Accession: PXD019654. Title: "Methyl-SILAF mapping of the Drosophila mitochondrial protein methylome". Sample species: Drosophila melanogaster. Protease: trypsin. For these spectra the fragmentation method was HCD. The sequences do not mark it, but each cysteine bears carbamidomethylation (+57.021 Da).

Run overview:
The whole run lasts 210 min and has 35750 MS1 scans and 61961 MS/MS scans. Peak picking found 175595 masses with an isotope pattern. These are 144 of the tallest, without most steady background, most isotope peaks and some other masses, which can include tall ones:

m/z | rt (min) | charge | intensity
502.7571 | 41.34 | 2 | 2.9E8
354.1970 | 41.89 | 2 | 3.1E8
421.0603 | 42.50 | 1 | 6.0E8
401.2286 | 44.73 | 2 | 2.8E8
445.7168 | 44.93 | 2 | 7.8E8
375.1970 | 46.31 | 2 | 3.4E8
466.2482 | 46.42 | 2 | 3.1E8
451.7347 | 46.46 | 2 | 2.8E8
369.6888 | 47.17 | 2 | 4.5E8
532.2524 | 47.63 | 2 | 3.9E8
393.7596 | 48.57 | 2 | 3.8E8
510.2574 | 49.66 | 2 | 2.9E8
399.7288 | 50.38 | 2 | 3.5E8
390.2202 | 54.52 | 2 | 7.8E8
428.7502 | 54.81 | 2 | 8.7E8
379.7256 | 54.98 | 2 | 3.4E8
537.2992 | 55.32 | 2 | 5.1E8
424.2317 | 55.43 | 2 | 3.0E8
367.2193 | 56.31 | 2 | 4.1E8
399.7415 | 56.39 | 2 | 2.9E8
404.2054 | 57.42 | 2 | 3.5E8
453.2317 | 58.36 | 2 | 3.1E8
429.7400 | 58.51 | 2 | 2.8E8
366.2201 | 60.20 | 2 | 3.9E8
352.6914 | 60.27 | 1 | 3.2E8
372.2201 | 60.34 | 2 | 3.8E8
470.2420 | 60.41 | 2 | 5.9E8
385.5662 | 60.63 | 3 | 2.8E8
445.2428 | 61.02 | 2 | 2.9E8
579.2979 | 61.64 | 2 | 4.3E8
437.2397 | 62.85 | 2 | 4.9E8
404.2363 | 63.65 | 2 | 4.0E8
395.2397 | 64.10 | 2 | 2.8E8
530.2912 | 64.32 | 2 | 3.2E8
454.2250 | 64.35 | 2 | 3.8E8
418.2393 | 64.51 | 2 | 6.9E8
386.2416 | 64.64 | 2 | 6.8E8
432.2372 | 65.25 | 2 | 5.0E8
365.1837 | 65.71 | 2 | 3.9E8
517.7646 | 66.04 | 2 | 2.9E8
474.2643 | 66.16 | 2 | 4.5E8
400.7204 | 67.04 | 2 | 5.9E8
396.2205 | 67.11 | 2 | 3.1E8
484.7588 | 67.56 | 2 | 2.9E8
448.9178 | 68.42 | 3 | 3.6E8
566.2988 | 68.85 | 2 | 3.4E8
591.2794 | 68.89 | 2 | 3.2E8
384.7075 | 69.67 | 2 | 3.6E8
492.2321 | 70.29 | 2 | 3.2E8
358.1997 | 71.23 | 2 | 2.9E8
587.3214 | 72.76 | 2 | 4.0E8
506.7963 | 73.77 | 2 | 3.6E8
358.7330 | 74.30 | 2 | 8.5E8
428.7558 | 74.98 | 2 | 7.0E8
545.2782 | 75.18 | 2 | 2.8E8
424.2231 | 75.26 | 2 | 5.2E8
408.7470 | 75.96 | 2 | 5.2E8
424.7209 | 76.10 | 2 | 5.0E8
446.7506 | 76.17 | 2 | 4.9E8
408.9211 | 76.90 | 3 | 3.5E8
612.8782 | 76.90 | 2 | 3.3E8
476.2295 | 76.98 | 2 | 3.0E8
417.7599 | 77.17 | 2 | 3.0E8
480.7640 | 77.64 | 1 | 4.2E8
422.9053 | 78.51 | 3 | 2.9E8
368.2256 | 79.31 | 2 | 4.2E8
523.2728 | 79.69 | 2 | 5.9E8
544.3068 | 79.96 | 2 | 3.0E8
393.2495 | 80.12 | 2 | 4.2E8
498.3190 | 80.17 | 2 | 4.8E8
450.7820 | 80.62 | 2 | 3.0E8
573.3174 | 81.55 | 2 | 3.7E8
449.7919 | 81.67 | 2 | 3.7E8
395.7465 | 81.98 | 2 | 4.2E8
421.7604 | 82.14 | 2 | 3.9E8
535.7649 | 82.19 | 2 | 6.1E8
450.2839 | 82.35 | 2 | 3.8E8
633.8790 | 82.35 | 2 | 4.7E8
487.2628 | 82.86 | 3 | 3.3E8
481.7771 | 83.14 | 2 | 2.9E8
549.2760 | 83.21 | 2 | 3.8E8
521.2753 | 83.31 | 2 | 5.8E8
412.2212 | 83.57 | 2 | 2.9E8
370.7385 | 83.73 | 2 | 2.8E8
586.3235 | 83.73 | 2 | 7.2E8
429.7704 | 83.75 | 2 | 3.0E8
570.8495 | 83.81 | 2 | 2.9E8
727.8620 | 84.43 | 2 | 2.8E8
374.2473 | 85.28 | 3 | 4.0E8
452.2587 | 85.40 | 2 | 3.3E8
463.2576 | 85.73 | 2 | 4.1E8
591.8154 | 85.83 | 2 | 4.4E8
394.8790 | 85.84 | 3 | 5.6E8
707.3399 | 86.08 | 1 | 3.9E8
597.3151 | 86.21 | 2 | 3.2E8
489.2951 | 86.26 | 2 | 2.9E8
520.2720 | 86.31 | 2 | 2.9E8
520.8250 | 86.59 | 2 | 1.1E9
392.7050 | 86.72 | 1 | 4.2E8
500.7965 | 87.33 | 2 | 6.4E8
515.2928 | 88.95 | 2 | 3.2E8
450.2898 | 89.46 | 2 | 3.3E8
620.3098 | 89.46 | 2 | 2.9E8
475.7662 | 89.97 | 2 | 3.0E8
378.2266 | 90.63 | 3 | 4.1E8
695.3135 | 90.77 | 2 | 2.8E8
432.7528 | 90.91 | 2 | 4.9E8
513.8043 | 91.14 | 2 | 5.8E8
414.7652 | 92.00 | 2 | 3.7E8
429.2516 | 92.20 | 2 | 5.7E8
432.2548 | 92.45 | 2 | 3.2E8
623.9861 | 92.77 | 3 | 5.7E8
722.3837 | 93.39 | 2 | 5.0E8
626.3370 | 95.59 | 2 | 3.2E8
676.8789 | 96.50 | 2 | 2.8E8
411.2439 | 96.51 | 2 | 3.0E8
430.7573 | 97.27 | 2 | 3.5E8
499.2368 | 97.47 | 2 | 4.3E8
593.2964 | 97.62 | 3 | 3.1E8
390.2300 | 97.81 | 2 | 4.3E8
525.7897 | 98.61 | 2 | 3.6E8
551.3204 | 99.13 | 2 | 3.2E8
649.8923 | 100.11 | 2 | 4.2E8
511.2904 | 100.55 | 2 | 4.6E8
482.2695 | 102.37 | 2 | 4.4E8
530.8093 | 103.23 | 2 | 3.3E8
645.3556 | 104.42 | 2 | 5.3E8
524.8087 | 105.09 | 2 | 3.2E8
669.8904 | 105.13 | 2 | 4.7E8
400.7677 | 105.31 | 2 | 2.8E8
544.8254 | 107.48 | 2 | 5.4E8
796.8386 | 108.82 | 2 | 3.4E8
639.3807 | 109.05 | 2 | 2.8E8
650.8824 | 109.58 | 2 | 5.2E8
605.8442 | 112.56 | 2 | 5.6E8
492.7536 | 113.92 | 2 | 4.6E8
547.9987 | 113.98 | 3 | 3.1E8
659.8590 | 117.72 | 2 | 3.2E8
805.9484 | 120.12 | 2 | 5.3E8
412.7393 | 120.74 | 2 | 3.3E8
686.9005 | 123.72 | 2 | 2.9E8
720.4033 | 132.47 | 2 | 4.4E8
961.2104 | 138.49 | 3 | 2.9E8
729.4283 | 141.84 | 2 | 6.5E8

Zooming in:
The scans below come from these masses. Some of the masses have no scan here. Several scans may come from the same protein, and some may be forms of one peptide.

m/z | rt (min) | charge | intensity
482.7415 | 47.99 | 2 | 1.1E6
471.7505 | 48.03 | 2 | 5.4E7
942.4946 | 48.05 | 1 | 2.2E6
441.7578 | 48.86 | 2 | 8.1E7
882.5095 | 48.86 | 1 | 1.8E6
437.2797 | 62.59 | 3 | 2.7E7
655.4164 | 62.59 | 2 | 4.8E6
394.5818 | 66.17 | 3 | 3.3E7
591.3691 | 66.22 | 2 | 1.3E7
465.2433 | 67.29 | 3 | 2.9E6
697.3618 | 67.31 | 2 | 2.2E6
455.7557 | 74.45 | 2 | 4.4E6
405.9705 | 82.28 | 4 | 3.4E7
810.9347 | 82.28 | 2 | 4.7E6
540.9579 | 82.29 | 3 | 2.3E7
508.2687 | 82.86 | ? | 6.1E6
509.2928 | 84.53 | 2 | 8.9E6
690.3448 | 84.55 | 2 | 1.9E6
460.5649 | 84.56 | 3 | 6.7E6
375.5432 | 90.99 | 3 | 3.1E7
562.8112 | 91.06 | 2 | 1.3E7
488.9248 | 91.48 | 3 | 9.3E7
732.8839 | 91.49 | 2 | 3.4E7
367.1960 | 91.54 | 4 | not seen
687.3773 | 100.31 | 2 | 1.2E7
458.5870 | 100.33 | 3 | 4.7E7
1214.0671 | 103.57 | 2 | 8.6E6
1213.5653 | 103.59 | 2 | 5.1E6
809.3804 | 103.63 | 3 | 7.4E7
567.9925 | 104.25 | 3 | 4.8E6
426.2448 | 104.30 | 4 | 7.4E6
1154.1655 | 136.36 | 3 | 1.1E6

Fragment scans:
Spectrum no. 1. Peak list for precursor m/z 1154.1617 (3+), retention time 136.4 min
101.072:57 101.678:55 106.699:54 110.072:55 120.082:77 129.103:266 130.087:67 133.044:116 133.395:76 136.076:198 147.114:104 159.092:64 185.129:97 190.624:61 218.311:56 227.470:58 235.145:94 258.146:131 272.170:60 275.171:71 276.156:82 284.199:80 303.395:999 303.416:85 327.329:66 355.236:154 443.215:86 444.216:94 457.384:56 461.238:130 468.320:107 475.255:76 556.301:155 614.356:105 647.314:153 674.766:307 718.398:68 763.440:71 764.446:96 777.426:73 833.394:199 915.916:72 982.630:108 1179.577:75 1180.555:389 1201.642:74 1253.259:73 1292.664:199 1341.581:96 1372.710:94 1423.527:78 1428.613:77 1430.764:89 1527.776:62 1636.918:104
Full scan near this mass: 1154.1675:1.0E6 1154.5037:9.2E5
Top candidate: SKLDGLYECILCACCSTSCPSYWWNAEK isolated at M+2, probable, 90%
Identified fragments: {"y9": 1180.555, "y1-H2O": 129.103, "b11": 1292.664, "y6": 833.394, "immonium Y": 136.076, "y5": 647.314, "y2-H2O": 258.146, "y4": 461.238, "immonium C(cam)": 133.044, "b6": 614.356, "y1": 147.114, "y4-NH3": 444.216, "y2": 276.156, "b10": 1179.577, "b7": 777.426, "y1-NH3": 130.087, "immonium W": 159.092}

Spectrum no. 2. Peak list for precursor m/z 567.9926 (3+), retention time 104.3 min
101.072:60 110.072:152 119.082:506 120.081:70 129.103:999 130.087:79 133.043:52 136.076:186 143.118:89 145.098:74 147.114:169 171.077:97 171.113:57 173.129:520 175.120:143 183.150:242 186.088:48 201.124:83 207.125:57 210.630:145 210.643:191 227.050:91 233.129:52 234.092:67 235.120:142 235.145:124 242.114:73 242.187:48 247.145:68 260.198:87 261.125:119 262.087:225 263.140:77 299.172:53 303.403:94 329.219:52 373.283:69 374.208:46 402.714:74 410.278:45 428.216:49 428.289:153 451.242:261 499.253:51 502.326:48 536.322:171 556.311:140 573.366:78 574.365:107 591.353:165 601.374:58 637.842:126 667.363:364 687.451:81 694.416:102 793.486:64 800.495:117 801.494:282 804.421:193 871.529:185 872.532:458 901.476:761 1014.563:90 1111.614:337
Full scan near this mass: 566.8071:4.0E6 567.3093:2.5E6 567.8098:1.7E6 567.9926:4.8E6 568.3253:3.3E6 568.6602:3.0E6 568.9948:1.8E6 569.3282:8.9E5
Top candidate: SLKVYPLPHMYVVR, secure, 99%
Identified fragments: {"y7": 901.476, "a2": 173.129, "y5": 667.363, "y9": 1111.614, "b7": 801.494, "y7++": 451.242, "y6": 804.421, "immonium Y": 136.076, "y4": 536.322, "b5": 591.353, "b4": 428.289, "immonium H": 110.072, "y1": 175.120, "int PH": 235.120, "y9++": 556.311, "y10++": 637.842, "int VY-CO": 235.145, "int YP": 261.125, "y8": 1014.563, "b2": 201.124, "int VY": 263.140, "y6++": 402.714, "int PH-CO": 207.125, "int YP-CO": 233.129, "b3": 329.219, "int LK": 242.187, "int YPL": 374.208, "b4-H2O": 410.278}
Another precursor seems to contribute: TCANLAEILK [z=2] - y1 147.114, y2 260.198, b2 262.087, y3 373.283, y4 502.326, y5 573.366, y7 800.495, y8 871.529

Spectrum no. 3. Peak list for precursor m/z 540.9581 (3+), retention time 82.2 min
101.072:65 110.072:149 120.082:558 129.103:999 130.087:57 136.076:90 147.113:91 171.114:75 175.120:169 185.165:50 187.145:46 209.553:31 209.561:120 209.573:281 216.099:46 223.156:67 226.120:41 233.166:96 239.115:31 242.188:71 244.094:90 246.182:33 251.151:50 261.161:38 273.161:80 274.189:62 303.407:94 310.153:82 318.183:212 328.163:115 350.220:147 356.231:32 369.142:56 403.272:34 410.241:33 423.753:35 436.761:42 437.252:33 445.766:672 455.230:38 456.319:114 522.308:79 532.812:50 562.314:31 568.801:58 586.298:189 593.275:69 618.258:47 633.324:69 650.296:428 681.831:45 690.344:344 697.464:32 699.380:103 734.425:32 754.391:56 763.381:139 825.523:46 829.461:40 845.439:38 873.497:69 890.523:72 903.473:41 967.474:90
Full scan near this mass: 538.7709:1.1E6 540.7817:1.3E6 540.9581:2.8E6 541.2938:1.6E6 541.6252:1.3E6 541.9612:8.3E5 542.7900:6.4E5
Top candidate: IKNEMDPTLTFRR, secure, 99%
Identified fragments: {"y7++": 445.766, "immonium F": 120.082, "y11++": 690.344, "y1": 175.120, "y7": 890.523, "b2": 242.188, "y7-NH3": 873.497, "y10++": 633.324, "y9++": 568.801, "y12++": 754.391, "y11-NH3++": 681.831, "y7-H2O++": 436.761, "y7-NH3++": 437.252, "b3": 356.231, "y4-NH3": 562.314}

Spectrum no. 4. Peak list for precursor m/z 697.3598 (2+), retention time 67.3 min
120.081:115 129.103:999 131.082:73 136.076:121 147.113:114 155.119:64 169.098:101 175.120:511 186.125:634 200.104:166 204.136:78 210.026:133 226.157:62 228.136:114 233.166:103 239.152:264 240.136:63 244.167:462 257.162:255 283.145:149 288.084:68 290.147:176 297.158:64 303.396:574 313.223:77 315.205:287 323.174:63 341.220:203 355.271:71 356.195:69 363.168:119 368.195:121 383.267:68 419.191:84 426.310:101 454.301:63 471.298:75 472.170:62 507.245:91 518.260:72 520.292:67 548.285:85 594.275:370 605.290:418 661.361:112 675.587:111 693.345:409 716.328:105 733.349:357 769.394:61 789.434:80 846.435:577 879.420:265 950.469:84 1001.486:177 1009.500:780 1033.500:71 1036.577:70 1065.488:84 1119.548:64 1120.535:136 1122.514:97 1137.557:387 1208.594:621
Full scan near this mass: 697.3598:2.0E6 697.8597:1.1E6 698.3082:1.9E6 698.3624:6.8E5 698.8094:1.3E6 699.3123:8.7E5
Top candidate: GKAQYLQSVEDR, secure, 99%
Identified fragments: {"y8": 1009.500, "b2": 186.125, "y10": 1208.594, "y7": 846.435, "y1": 175.120, "y5": 605.290, "y9": 1137.557, "y6": 733.349, "b3-H2O": 239.152, "b3": 257.162, "y2": 290.147, "int AQ": 200.104, "y9-NH3": 1120.535, "b4-NH3": 368.195, "immonium Y": 136.076, "int AQY": 363.168, "y6-NH3": 716.328, "b2-NH3": 169.098, "b5": 548.285, "y3": 419.191, "b7": 789.434, "y4": 518.260, "a5": 520.292, "y9-H2O": 1119.548, "b3-NH3": 240.136}

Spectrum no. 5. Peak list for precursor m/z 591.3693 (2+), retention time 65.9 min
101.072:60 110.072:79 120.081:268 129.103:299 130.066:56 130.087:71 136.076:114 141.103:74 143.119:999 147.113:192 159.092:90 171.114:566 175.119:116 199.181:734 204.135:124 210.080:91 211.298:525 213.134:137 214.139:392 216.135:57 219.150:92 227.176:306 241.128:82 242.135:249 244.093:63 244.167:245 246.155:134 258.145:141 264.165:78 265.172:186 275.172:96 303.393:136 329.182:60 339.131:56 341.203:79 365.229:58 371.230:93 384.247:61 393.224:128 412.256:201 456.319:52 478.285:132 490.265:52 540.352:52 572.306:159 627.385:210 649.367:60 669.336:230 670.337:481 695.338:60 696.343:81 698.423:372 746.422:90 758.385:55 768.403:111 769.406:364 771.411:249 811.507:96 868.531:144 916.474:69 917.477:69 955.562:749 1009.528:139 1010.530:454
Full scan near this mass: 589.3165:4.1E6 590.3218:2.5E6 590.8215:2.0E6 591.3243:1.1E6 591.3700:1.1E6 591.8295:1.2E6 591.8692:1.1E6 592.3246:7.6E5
Top candidate: LLSGLASKPAPK, secure, 99%
Identified fragments: {"y10": 955.562, "a2": 199.181, "y7": 698.423, "b2": 227.176, "y1-H2O": 129.103, "y2": 244.167, "y6": 627.385, "y4": 412.256, "y1": 147.113, "y9": 868.531, "int LSG": 258.145, "y10++": 478.285, "y8": 811.507, "b4": 371.230, "y7-NH3++": 341.203, "y1-NH3": 130.087, "int SGLA": 329.182, "y5": 540.352}

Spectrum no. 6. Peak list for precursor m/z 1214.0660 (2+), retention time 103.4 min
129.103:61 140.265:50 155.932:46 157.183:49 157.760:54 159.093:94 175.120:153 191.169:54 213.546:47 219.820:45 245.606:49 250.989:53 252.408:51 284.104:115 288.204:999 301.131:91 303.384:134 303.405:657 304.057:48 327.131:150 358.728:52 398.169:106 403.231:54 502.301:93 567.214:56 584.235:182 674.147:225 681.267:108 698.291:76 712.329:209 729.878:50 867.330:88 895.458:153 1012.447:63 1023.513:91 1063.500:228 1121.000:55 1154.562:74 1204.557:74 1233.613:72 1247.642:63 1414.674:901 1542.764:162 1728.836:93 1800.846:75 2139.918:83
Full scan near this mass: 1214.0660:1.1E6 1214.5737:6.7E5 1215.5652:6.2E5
Top candidate: WNPDNAGEKPYMQTYEVDLR isolated at M+1, secure, 99%
Identified fragments: {"y2": 288.204, "y11": 1414.674, "y18++": 1063.500, "int PDNAGE": 584.235, "y12": 1542.764, "y1": 175.120, "y7": 895.458, "int NPD": 327.131, "b2-NH3": 284.104, "b6-NH3": 681.267, "int PDNA": 398.169, "immonium W": 159.093, "y4": 502.301, "y14": 1728.836, "y8": 1023.513, "b2": 301.131, "b8-NH3": 867.330, "b6": 698.291, "precursor-H2O++": 1204.557, "y9": 1154.562, "b9": 1012.447, "y3": 403.231}

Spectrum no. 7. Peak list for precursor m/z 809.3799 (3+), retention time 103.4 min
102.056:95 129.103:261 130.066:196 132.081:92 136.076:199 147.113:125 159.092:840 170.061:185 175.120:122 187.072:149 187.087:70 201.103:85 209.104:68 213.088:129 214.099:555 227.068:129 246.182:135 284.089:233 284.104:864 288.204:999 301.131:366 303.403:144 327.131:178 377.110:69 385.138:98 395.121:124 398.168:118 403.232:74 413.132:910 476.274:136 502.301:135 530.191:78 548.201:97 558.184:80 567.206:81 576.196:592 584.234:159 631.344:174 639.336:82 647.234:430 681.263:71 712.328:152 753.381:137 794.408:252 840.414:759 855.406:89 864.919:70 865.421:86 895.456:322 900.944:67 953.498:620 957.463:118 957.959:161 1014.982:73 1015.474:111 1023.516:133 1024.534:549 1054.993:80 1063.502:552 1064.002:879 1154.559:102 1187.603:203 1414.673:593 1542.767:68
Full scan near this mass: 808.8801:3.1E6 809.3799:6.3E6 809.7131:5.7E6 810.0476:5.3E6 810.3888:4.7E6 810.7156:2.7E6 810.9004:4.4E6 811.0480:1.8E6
Top candidate: WNPDNAGEKPYMQTYEVDLR, secure, 99%
Identified fragments: {"y2": 288.204, "y18++ isotope": 1064.002, "b2-NH3": 284.104, "immonium W": 159.092, "y11": 1414.673, "y18++": 1063.502, "b2": 301.131, "y7": 895.456, "y6": 794.408, "immonium Y": 136.076, "int NPD": 327.131, "y5": 631.344, "y16++ isotope": 957.959, "int PDNAGE": 584.234, "y4": 502.301, "y8": 1023.516, "y1": 175.120, "int PDNA": 398.168, "y16++": 957.463, "y9": 1154.559, "immonium E": 102.056, "y14++ isotope": 865.421, "y18-NH3++": 1054.993, "y3": 403.232, "y17++": 1014.982, "b6-NH3": 681.263, "y14++": 864.919, "y12": 1542.767}

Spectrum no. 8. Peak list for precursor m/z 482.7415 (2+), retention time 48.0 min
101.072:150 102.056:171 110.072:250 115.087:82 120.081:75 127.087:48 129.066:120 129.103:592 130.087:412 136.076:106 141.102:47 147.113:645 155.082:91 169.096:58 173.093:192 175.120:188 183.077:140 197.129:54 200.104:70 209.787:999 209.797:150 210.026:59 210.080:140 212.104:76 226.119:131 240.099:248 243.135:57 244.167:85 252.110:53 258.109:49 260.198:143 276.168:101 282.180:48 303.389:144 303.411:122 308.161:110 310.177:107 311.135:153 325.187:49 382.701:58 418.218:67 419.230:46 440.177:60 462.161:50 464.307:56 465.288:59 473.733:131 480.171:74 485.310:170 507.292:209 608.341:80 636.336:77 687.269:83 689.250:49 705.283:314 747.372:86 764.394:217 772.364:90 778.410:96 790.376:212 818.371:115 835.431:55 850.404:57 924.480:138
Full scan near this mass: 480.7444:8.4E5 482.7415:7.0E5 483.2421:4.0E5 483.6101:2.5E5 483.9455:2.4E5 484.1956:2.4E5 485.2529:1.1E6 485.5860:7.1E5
Top candidate: EAQEPQIK and a sodium ion in place of a proton (+21.982 Da), position not fixed by the fragments, probable, 90%
Identified fragments: {"y1": 147.113, "y1-H2O": 129.103, "y1-NH3": 130.087, "b6": 705.283, "y6": 764.394, "a7": 790.376, "a2": 173.093, "a1": 102.056, "y4": 485.310, "b3-H2O": 311.135, "immonium Q": 101.072, "y2": 260.198, "b2-H2O": 183.077, "precursor-H2O++": 473.733, "b7": 818.371, "y6-NH3": 747.372, "b6-H2O": 687.269, "y5": 636.336, "b4": 480.171, "y7++": 418.218, "y6++": 382.701, "y7": 835.431, "b4-H2O": 462.161}

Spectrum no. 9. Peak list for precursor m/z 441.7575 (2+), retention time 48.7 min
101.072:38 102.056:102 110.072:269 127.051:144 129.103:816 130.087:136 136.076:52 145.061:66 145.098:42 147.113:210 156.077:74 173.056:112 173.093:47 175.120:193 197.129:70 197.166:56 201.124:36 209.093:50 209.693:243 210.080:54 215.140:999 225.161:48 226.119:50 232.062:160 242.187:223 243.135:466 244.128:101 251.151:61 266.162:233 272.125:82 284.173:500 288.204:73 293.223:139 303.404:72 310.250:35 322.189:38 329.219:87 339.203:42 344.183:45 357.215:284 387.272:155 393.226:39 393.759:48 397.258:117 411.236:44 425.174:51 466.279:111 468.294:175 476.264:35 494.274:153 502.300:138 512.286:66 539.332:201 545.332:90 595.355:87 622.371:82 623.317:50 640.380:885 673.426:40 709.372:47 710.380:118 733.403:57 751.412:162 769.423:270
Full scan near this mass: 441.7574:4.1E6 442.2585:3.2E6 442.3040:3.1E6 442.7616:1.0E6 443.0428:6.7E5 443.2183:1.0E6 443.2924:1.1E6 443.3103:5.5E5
Top candidate: LETAALHK, secure, 99%
Identified fragments: {"a2": 215.140, "y6": 640.380, "y1-H2O": 129.103, "y2": 284.173, "b2": 243.135, "int TAAL": 357.215, "y7": 769.423, "immonium H": 110.072, "y2-H2O": 266.162, "y1": 147.113, "y5": 539.332, "y4": 468.294, "y7-H2O": 751.412, "y1-NH3": 130.087, "y3": 397.258, "immonium E": 102.056, "int TAA": 244.128, "y6-H2O": 622.371, "int LH": 251.151, "int TAA-H2O": 226.119, "int TA": 173.093, "b3": 344.183, "int TA-CO": 145.098, "int AALH": 393.226, "int ALH": 322.189}

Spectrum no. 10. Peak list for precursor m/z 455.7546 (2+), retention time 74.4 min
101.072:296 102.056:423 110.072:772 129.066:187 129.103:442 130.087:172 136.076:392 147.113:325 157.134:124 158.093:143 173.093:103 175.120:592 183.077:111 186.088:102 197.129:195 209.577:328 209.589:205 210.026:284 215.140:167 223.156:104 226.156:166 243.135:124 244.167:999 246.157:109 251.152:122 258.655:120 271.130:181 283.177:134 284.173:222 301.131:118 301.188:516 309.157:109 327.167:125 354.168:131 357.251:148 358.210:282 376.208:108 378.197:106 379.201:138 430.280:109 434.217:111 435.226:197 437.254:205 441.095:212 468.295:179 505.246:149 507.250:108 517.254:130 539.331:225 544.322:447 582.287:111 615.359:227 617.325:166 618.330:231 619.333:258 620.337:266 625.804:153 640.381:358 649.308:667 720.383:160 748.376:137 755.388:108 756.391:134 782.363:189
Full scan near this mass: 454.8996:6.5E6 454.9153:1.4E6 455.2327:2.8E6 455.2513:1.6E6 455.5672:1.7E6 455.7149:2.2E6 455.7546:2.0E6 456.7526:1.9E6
Against scan 9, the neutral mass is about 27.99 Da heavier. Recurring here: that scan's y1, y2, y4, y5 and y6. Moved by the same mass: scan 9's b2 to 271.130.
Top candidate: [Formyl]-LETAALHK, probable, 85%
Identified fragments: {"immonium H": 110.072, "y1-H2O": 129.103, "immonium E": 102.056, "y6": 640.381, "y1": 147.113, "y5": 539.331, "y2": 284.173, "b2": 271.130, "y4": 468.295, "y1-NH3": 130.087, "b3-H2O": 354.168, "a2": 243.135, "y7-H2O++": 376.208}

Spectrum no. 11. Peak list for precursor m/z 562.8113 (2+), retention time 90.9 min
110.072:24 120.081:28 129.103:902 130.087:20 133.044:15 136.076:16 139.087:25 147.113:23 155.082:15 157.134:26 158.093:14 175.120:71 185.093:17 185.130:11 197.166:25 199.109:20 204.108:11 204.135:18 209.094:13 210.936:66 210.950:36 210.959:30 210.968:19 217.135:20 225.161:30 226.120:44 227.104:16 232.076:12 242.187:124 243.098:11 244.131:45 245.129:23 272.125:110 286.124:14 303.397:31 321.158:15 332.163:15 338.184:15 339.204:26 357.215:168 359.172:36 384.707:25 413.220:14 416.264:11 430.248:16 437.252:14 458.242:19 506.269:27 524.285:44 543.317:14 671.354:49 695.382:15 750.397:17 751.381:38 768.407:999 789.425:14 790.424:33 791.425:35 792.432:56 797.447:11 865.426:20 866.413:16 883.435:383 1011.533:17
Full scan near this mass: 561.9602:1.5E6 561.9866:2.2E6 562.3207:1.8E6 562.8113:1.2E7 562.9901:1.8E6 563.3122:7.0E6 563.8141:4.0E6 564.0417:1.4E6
Top candidate: LKDPFSVYR, secure, 99%
Identified fragments: {"y6": 768.407, "y7": 883.435, "b3": 357.215, "b2": 242.187, "y1": 175.120, "y5": 671.354, "int KD": 244.131, "y4": 524.285, "y6-NH3": 751.381, "b2-NH3": 225.161, "immonium F": 120.081, "y8++": 506.269, "b3-H2O": 339.204, "y6++": 384.707, "int PF": 245.129, "int PF-CO": 217.135, "y7-H2O": 865.426, "y6-H2O": 750.397, "y8": 1011.533, "immonium Y": 136.076, "y7-NH3": 866.413, "int PFS": 332.163, "y2-NH3": 321.158, "y2": 338.184, "y1-NH3": 158.093, "y3": 437.252}

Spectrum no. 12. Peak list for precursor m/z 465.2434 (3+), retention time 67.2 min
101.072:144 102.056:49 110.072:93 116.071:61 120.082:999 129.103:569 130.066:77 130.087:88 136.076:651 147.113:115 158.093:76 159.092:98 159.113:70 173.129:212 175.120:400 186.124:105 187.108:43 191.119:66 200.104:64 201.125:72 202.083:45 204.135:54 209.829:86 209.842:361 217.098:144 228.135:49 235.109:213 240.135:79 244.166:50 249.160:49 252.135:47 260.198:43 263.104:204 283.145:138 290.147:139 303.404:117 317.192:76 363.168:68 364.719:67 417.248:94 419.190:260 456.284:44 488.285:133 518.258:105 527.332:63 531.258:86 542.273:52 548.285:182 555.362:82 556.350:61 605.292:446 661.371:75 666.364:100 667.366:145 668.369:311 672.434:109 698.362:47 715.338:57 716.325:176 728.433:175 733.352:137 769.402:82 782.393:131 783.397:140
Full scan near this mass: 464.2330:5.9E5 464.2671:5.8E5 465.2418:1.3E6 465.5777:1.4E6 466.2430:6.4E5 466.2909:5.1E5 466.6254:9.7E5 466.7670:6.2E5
Same neutral mass as scan 4, in a different charge state and at about the same time. Recurring here: scan 4's b2, b5, y1, y2, y3, y4, y5 and y6.
Top candidate: GKAQYLQSVEDR, secure, 98%
Identified fragments: {"immonium Y": 136.076, "y5": 605.292, "y1": 175.120, "y3": 419.190, "b5": 548.285, "y6-NH3": 716.325, "immonium Q": 101.072, "y2": 290.147, "y6": 733.352, "y4": 518.258, "b2": 186.124, "b5-NH3": 531.258, "b3-NH3": 240.135, "y1-NH3": 158.093, "b6": 661.371, "int AQY": 363.168, "y6-H2O": 715.338, "immonium E": 102.056}

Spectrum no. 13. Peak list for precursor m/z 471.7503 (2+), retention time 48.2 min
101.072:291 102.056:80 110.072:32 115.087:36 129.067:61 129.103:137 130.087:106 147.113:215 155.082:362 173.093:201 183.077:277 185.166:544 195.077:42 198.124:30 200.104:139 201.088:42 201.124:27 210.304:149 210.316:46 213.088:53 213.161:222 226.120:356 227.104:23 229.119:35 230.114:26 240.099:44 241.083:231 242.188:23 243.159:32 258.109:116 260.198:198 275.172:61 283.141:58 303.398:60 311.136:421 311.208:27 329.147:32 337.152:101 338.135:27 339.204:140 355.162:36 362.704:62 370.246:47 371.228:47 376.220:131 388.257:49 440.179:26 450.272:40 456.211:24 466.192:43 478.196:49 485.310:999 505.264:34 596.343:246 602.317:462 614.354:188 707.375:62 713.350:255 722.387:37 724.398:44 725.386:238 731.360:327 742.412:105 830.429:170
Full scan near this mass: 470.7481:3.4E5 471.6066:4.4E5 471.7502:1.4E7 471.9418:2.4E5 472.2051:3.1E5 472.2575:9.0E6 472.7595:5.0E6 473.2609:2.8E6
Relative to scan 8, the neutral mass is about 21.98 Da lighter. Shared peaks include that scan's y1, y2 and y4. Moved by the same mass: scan 8's y5 to 614.354, y6 to 742.412.
Top candidate: EAQEPQIK, secure, 99%
Identified fragments: {"y4": 485.310, "b3-H2O": 311.136, "int PQ": 226.120, "immonium Q": 101.072, "b2-H2O": 183.077, "y5-H2O": 596.343, "y6-NH3": 725.386, "y1": 147.113, "a2": 173.093, "y2": 260.198, "y5": 614.354, "int PQI": 339.204, "int AQ": 200.104, "y1-H2O": 129.103, "int QE": 258.109, "y1-NH3": 130.087, "y6": 742.412, "int QEP-H2O": 337.152, "a1": 102.056, "y6-H2O++": 362.704, "y3": 388.257, "y3-NH3": 371.228, "y3-H2O": 370.246, "int QE-H2O": 240.099, "y6-H2O": 724.398, "b2": 201.088, "int QEP": 355.162, "b3": 329.147, "y4++": 243.159, "int PQ-CO": 198.124, "int QE-CO": 230.114, "b4-H2O": 440.179, "int EP": 227.104, "y2-H2O": 242.188}

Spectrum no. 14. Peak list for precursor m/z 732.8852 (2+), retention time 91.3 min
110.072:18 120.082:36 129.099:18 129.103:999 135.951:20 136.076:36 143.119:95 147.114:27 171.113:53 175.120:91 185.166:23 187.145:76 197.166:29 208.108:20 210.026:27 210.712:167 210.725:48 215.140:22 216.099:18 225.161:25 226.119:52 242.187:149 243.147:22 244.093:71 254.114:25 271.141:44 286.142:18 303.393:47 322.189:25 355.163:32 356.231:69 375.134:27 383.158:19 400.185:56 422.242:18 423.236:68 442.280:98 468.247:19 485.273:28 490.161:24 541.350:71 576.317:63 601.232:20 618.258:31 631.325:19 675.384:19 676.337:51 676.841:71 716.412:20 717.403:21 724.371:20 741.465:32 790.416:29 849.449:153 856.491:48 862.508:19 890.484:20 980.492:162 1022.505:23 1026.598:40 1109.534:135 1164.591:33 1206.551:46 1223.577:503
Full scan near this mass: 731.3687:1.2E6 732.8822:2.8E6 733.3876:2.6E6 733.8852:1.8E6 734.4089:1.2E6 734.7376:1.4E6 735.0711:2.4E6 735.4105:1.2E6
Relative to scan 3, the neutral mass is about 156.10 Da lighter. Recurring here: that scan's b2, b3 and y1. Moved by the same mass, divided by the ion's charge: that scan's y12++ to 676.337 (y11++ here).
Top candidate: IKNEMDPTLTFR, secure, 99%
Identified fragments: {"y10": 1223.577, "y8": 980.492, "y7": 849.449, "b2": 242.187, "y9": 1109.534, "y1": 175.120, "y11++ isotope": 676.841, "b3": 356.231, "y3": 423.236, "y11++": 676.337, "y10-NH3": 1206.551, "immonium F": 120.082, "b4": 485.273, "int NEM": 375.134, "b2-NH3": 225.161, "y2": 322.189, "int NEMD": 490.161, "y6-NH3": 717.403, "y6-H2O": 716.412, "precursor-NH3++": 724.371, "b4-NH3": 468.247}

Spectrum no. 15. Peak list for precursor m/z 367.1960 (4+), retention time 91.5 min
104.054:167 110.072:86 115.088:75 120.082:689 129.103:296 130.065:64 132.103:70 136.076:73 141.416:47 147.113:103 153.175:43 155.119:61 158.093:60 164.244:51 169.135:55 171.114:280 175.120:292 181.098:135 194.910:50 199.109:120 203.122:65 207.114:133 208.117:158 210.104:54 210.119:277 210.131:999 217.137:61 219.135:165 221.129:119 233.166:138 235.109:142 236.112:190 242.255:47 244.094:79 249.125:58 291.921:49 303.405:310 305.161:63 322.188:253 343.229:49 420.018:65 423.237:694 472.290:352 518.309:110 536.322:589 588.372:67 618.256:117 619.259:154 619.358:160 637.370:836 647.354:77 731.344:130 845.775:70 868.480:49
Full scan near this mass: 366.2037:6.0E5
Top candidate: IKNEMDPTLTFR isolated at M+1, secure, 99%
Identified fragments: {"y5": 637.370, "y3": 423.237, "immonium F": 120.082, "y4": 536.322, "y1": 175.120, "int PT-CO": 171.114, "y2": 322.188, "immonium M": 104.054, "y5-H2O": 619.358, "int PT-H2O": 181.098, "b6": 731.344, "int PT": 199.109, "int TF-CO": 221.129, "y4-H2O": 518.309, "int NE": 244.094, "y2-NH3": 305.161, "y1-NH3": 158.093, "int TF": 249.125}

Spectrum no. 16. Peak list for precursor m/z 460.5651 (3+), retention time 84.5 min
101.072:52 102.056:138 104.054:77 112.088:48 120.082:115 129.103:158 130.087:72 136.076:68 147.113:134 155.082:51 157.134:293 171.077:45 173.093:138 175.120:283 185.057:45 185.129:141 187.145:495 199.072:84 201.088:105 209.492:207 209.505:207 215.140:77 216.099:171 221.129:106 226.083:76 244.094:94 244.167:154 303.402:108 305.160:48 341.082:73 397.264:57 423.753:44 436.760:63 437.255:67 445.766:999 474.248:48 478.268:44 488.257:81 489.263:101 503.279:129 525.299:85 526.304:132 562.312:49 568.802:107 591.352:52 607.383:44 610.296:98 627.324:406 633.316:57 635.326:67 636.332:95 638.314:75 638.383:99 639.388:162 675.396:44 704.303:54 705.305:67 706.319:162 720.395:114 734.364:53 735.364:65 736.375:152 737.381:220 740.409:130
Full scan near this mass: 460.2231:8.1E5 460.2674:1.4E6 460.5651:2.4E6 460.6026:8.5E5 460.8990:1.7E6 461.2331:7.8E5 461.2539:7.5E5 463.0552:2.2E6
Against scan 3, the neutral mass is about 241.18 Da lighter. Recurring here: that scan's y1, y7++, y9++ and y10++.
Top candidate: NEMDPTLTFRR, secure, 99%
Identified fragments: {"y7++": 445.766, "y1": 175.120, "a2": 216.099, "immonium E": 102.056, "y8++": 503.279, "immonium F": 120.082, "y9++": 568.802, "b2": 244.094, "immonium M": 104.054, "b2-H2O": 226.083, "y7-NH3++": 437.255, "y7-H2O++": 436.760, "y10++": 633.316, "y4-NH3": 562.312, "immonium R-NH3": 112.088, "y5-NH3": 675.396}

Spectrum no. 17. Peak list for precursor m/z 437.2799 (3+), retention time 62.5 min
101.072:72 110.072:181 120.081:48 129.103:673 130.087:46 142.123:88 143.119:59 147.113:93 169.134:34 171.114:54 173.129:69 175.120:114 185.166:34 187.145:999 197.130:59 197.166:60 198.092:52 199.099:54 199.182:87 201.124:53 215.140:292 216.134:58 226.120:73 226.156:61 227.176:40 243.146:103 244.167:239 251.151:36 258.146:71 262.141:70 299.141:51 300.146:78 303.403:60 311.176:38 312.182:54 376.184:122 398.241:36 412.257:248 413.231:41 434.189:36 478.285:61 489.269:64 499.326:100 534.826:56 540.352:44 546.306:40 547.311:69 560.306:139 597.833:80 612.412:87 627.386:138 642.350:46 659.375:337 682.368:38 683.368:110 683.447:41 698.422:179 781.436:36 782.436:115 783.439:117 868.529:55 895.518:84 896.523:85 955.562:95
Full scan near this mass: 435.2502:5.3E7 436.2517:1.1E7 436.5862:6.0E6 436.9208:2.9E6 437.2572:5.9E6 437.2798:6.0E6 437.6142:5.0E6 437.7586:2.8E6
Compared with scan 5, this peptide measures about 128.09 Da heavier. The peaks in common include that scan's y2, y4, y5, y6, y7, y9, y10 and y10++. Moved by the same mass: scan 5's b4 to 499.326 (b5 here).
Top candidate: KLLSGLASKPAPK, secure, 99%
Identified fragments: {"y1-H2O": 129.103, "y4": 412.257, "y2": 244.167, "y7": 698.422, "y6": 627.386, "b5": 499.326, "y10": 955.562, "y1": 147.113, "b6": 612.412, "int LSG": 258.146, "y10++": 478.285, "y2-H2O": 226.156, "y11++": 534.826, "y9": 868.529, "y1-NH3": 130.087, "y5": 540.352, "b7": 683.447, "b3-H2O++": 169.134}

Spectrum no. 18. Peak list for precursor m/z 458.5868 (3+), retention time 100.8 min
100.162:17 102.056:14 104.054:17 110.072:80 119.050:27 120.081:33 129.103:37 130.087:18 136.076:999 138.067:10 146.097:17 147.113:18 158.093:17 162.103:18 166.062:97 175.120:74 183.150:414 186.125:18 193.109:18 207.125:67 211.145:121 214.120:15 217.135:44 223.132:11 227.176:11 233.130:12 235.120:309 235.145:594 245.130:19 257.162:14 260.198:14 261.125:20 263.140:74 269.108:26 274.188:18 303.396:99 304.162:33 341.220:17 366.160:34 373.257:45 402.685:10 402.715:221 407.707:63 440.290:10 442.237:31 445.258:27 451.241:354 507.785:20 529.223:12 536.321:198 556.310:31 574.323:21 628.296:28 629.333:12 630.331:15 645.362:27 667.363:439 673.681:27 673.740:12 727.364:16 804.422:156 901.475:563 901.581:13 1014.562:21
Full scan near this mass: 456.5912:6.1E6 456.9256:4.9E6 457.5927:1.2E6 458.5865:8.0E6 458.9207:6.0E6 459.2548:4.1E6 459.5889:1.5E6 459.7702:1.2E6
Compared with scan 2, this peptide measures about 328.22 Da lighter. Recurring here: that scan's y4, y5, y6, y6++, y7, y7++, y8 and y9++. Shifted by that mass: scan 2's b5 to 263.140 (b2 here).
Top candidate: VYPLPHMYVVR, secure, 99%
Identified fragments: {"immonium Y": 136.076, "a2": 235.145, "y7": 901.475, "y5": 667.363, "int PL-CO": 183.150, "y7++": 451.241, "int PH": 235.120, "y6++": 402.715, "y4": 536.321, "y6": 804.422, "int PL": 211.145, "immonium H": 110.072, "y1": 175.120, "b2": 263.140, "int PH-CO": 207.125, "y3": 373.257, "int PHM": 366.160, "y9++": 556.310, "int PHMYV": 628.296, "int PLPH": 445.258, "int HM": 269.108, "y8": 1014.562, "int YP": 261.125, "y8++": 507.785, "b2-H2O": 245.130, "y2": 274.188, "y1-NH3": 158.093, "immonium M": 104.054, "int PHMYVV": 727.364, "y2-NH3": 257.162, "int PHMY": 529.223, "y10-NH3++": 629.333, "int YP-CO": 233.130}

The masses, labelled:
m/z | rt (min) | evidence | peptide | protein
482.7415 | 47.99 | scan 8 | EAQEPQIK + a sodium ion in place of a proton (+21.982 Da) (site open) | SdhB
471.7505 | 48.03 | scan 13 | EAQEPQIK | SdhB
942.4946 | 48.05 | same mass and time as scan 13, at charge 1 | EAQEPQIK | SdhB
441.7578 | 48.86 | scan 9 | LETAALHK | SdhB
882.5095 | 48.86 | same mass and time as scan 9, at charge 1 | LETAALHK | SdhB
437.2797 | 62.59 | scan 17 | KLLSGLASKPAPK | SdhB
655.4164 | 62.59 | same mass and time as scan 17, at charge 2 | KLLSGLASKPAPK | SdhB
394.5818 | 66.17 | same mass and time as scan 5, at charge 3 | LLSGLASKPAPK | SdhB
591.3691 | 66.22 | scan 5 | LLSGLASKPAPK | SdhB
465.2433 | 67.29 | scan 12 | GKAQYLQSVEDR | SdhB
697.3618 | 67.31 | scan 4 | GKAQYLQSVEDR | SdhB
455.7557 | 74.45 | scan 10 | [Formyl]-LETAALHK | SdhB
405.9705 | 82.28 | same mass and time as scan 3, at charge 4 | IKNEMDPTLTFRR | SdhB
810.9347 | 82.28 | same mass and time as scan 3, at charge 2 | IKNEMDPTLTFRR | SdhB
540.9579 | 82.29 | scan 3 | IKNEMDPTLTFRR | SdhB
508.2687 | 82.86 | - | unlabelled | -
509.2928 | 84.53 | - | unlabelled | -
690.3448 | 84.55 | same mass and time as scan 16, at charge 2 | NEMDPTLTFRR | SdhB
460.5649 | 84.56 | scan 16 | NEMDPTLTFRR | SdhB
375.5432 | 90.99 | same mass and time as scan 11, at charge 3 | LKDPFSVYR | SdhB
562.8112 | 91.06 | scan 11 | LKDPFSVYR | SdhB
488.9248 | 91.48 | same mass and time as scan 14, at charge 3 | IKNEMDPTLTFR | SdhB
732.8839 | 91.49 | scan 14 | IKNEMDPTLTFR | SdhB
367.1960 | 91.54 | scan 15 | IKNEMDPTLTFR isolated at M+1 | SdhB
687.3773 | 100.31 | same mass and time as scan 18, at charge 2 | VYPLPHMYVVR | SdhB
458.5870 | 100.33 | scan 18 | VYPLPHMYVVR | SdhB
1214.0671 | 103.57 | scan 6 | WNPDNAGEKPYMQTYEVDLR isolated at M+1 | SdhB
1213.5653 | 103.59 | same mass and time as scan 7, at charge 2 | WNPDNAGEKPYMQTYEVDLR | SdhB
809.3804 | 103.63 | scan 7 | WNPDNAGEKPYMQTYEVDLR | SdhB
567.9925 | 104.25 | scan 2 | SLKVYPLPHMYVVR | SdhB
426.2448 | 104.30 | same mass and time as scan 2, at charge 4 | SLKVYPLPHMYVVR | SdhB
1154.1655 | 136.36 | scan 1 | SKLDGLYECILCACCSTSCPSYWWNAEK isolated at M+2 | SdhB

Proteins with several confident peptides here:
- Scans 1, 2, 3, 4, 5, 6, 7, 8, 9, 10, 11, 12, 13, 14, 15, 16, 17 and 18: 13 peptides of Succinate dehydrogenase [ubiquinone] iron-sulfur subunit, mitochondrial (SdhB, P21914). These scans cover residues 40-47, 54-73, 86-98, 131-144, 175-214, 243-251 and 277-297 of its 297 residues.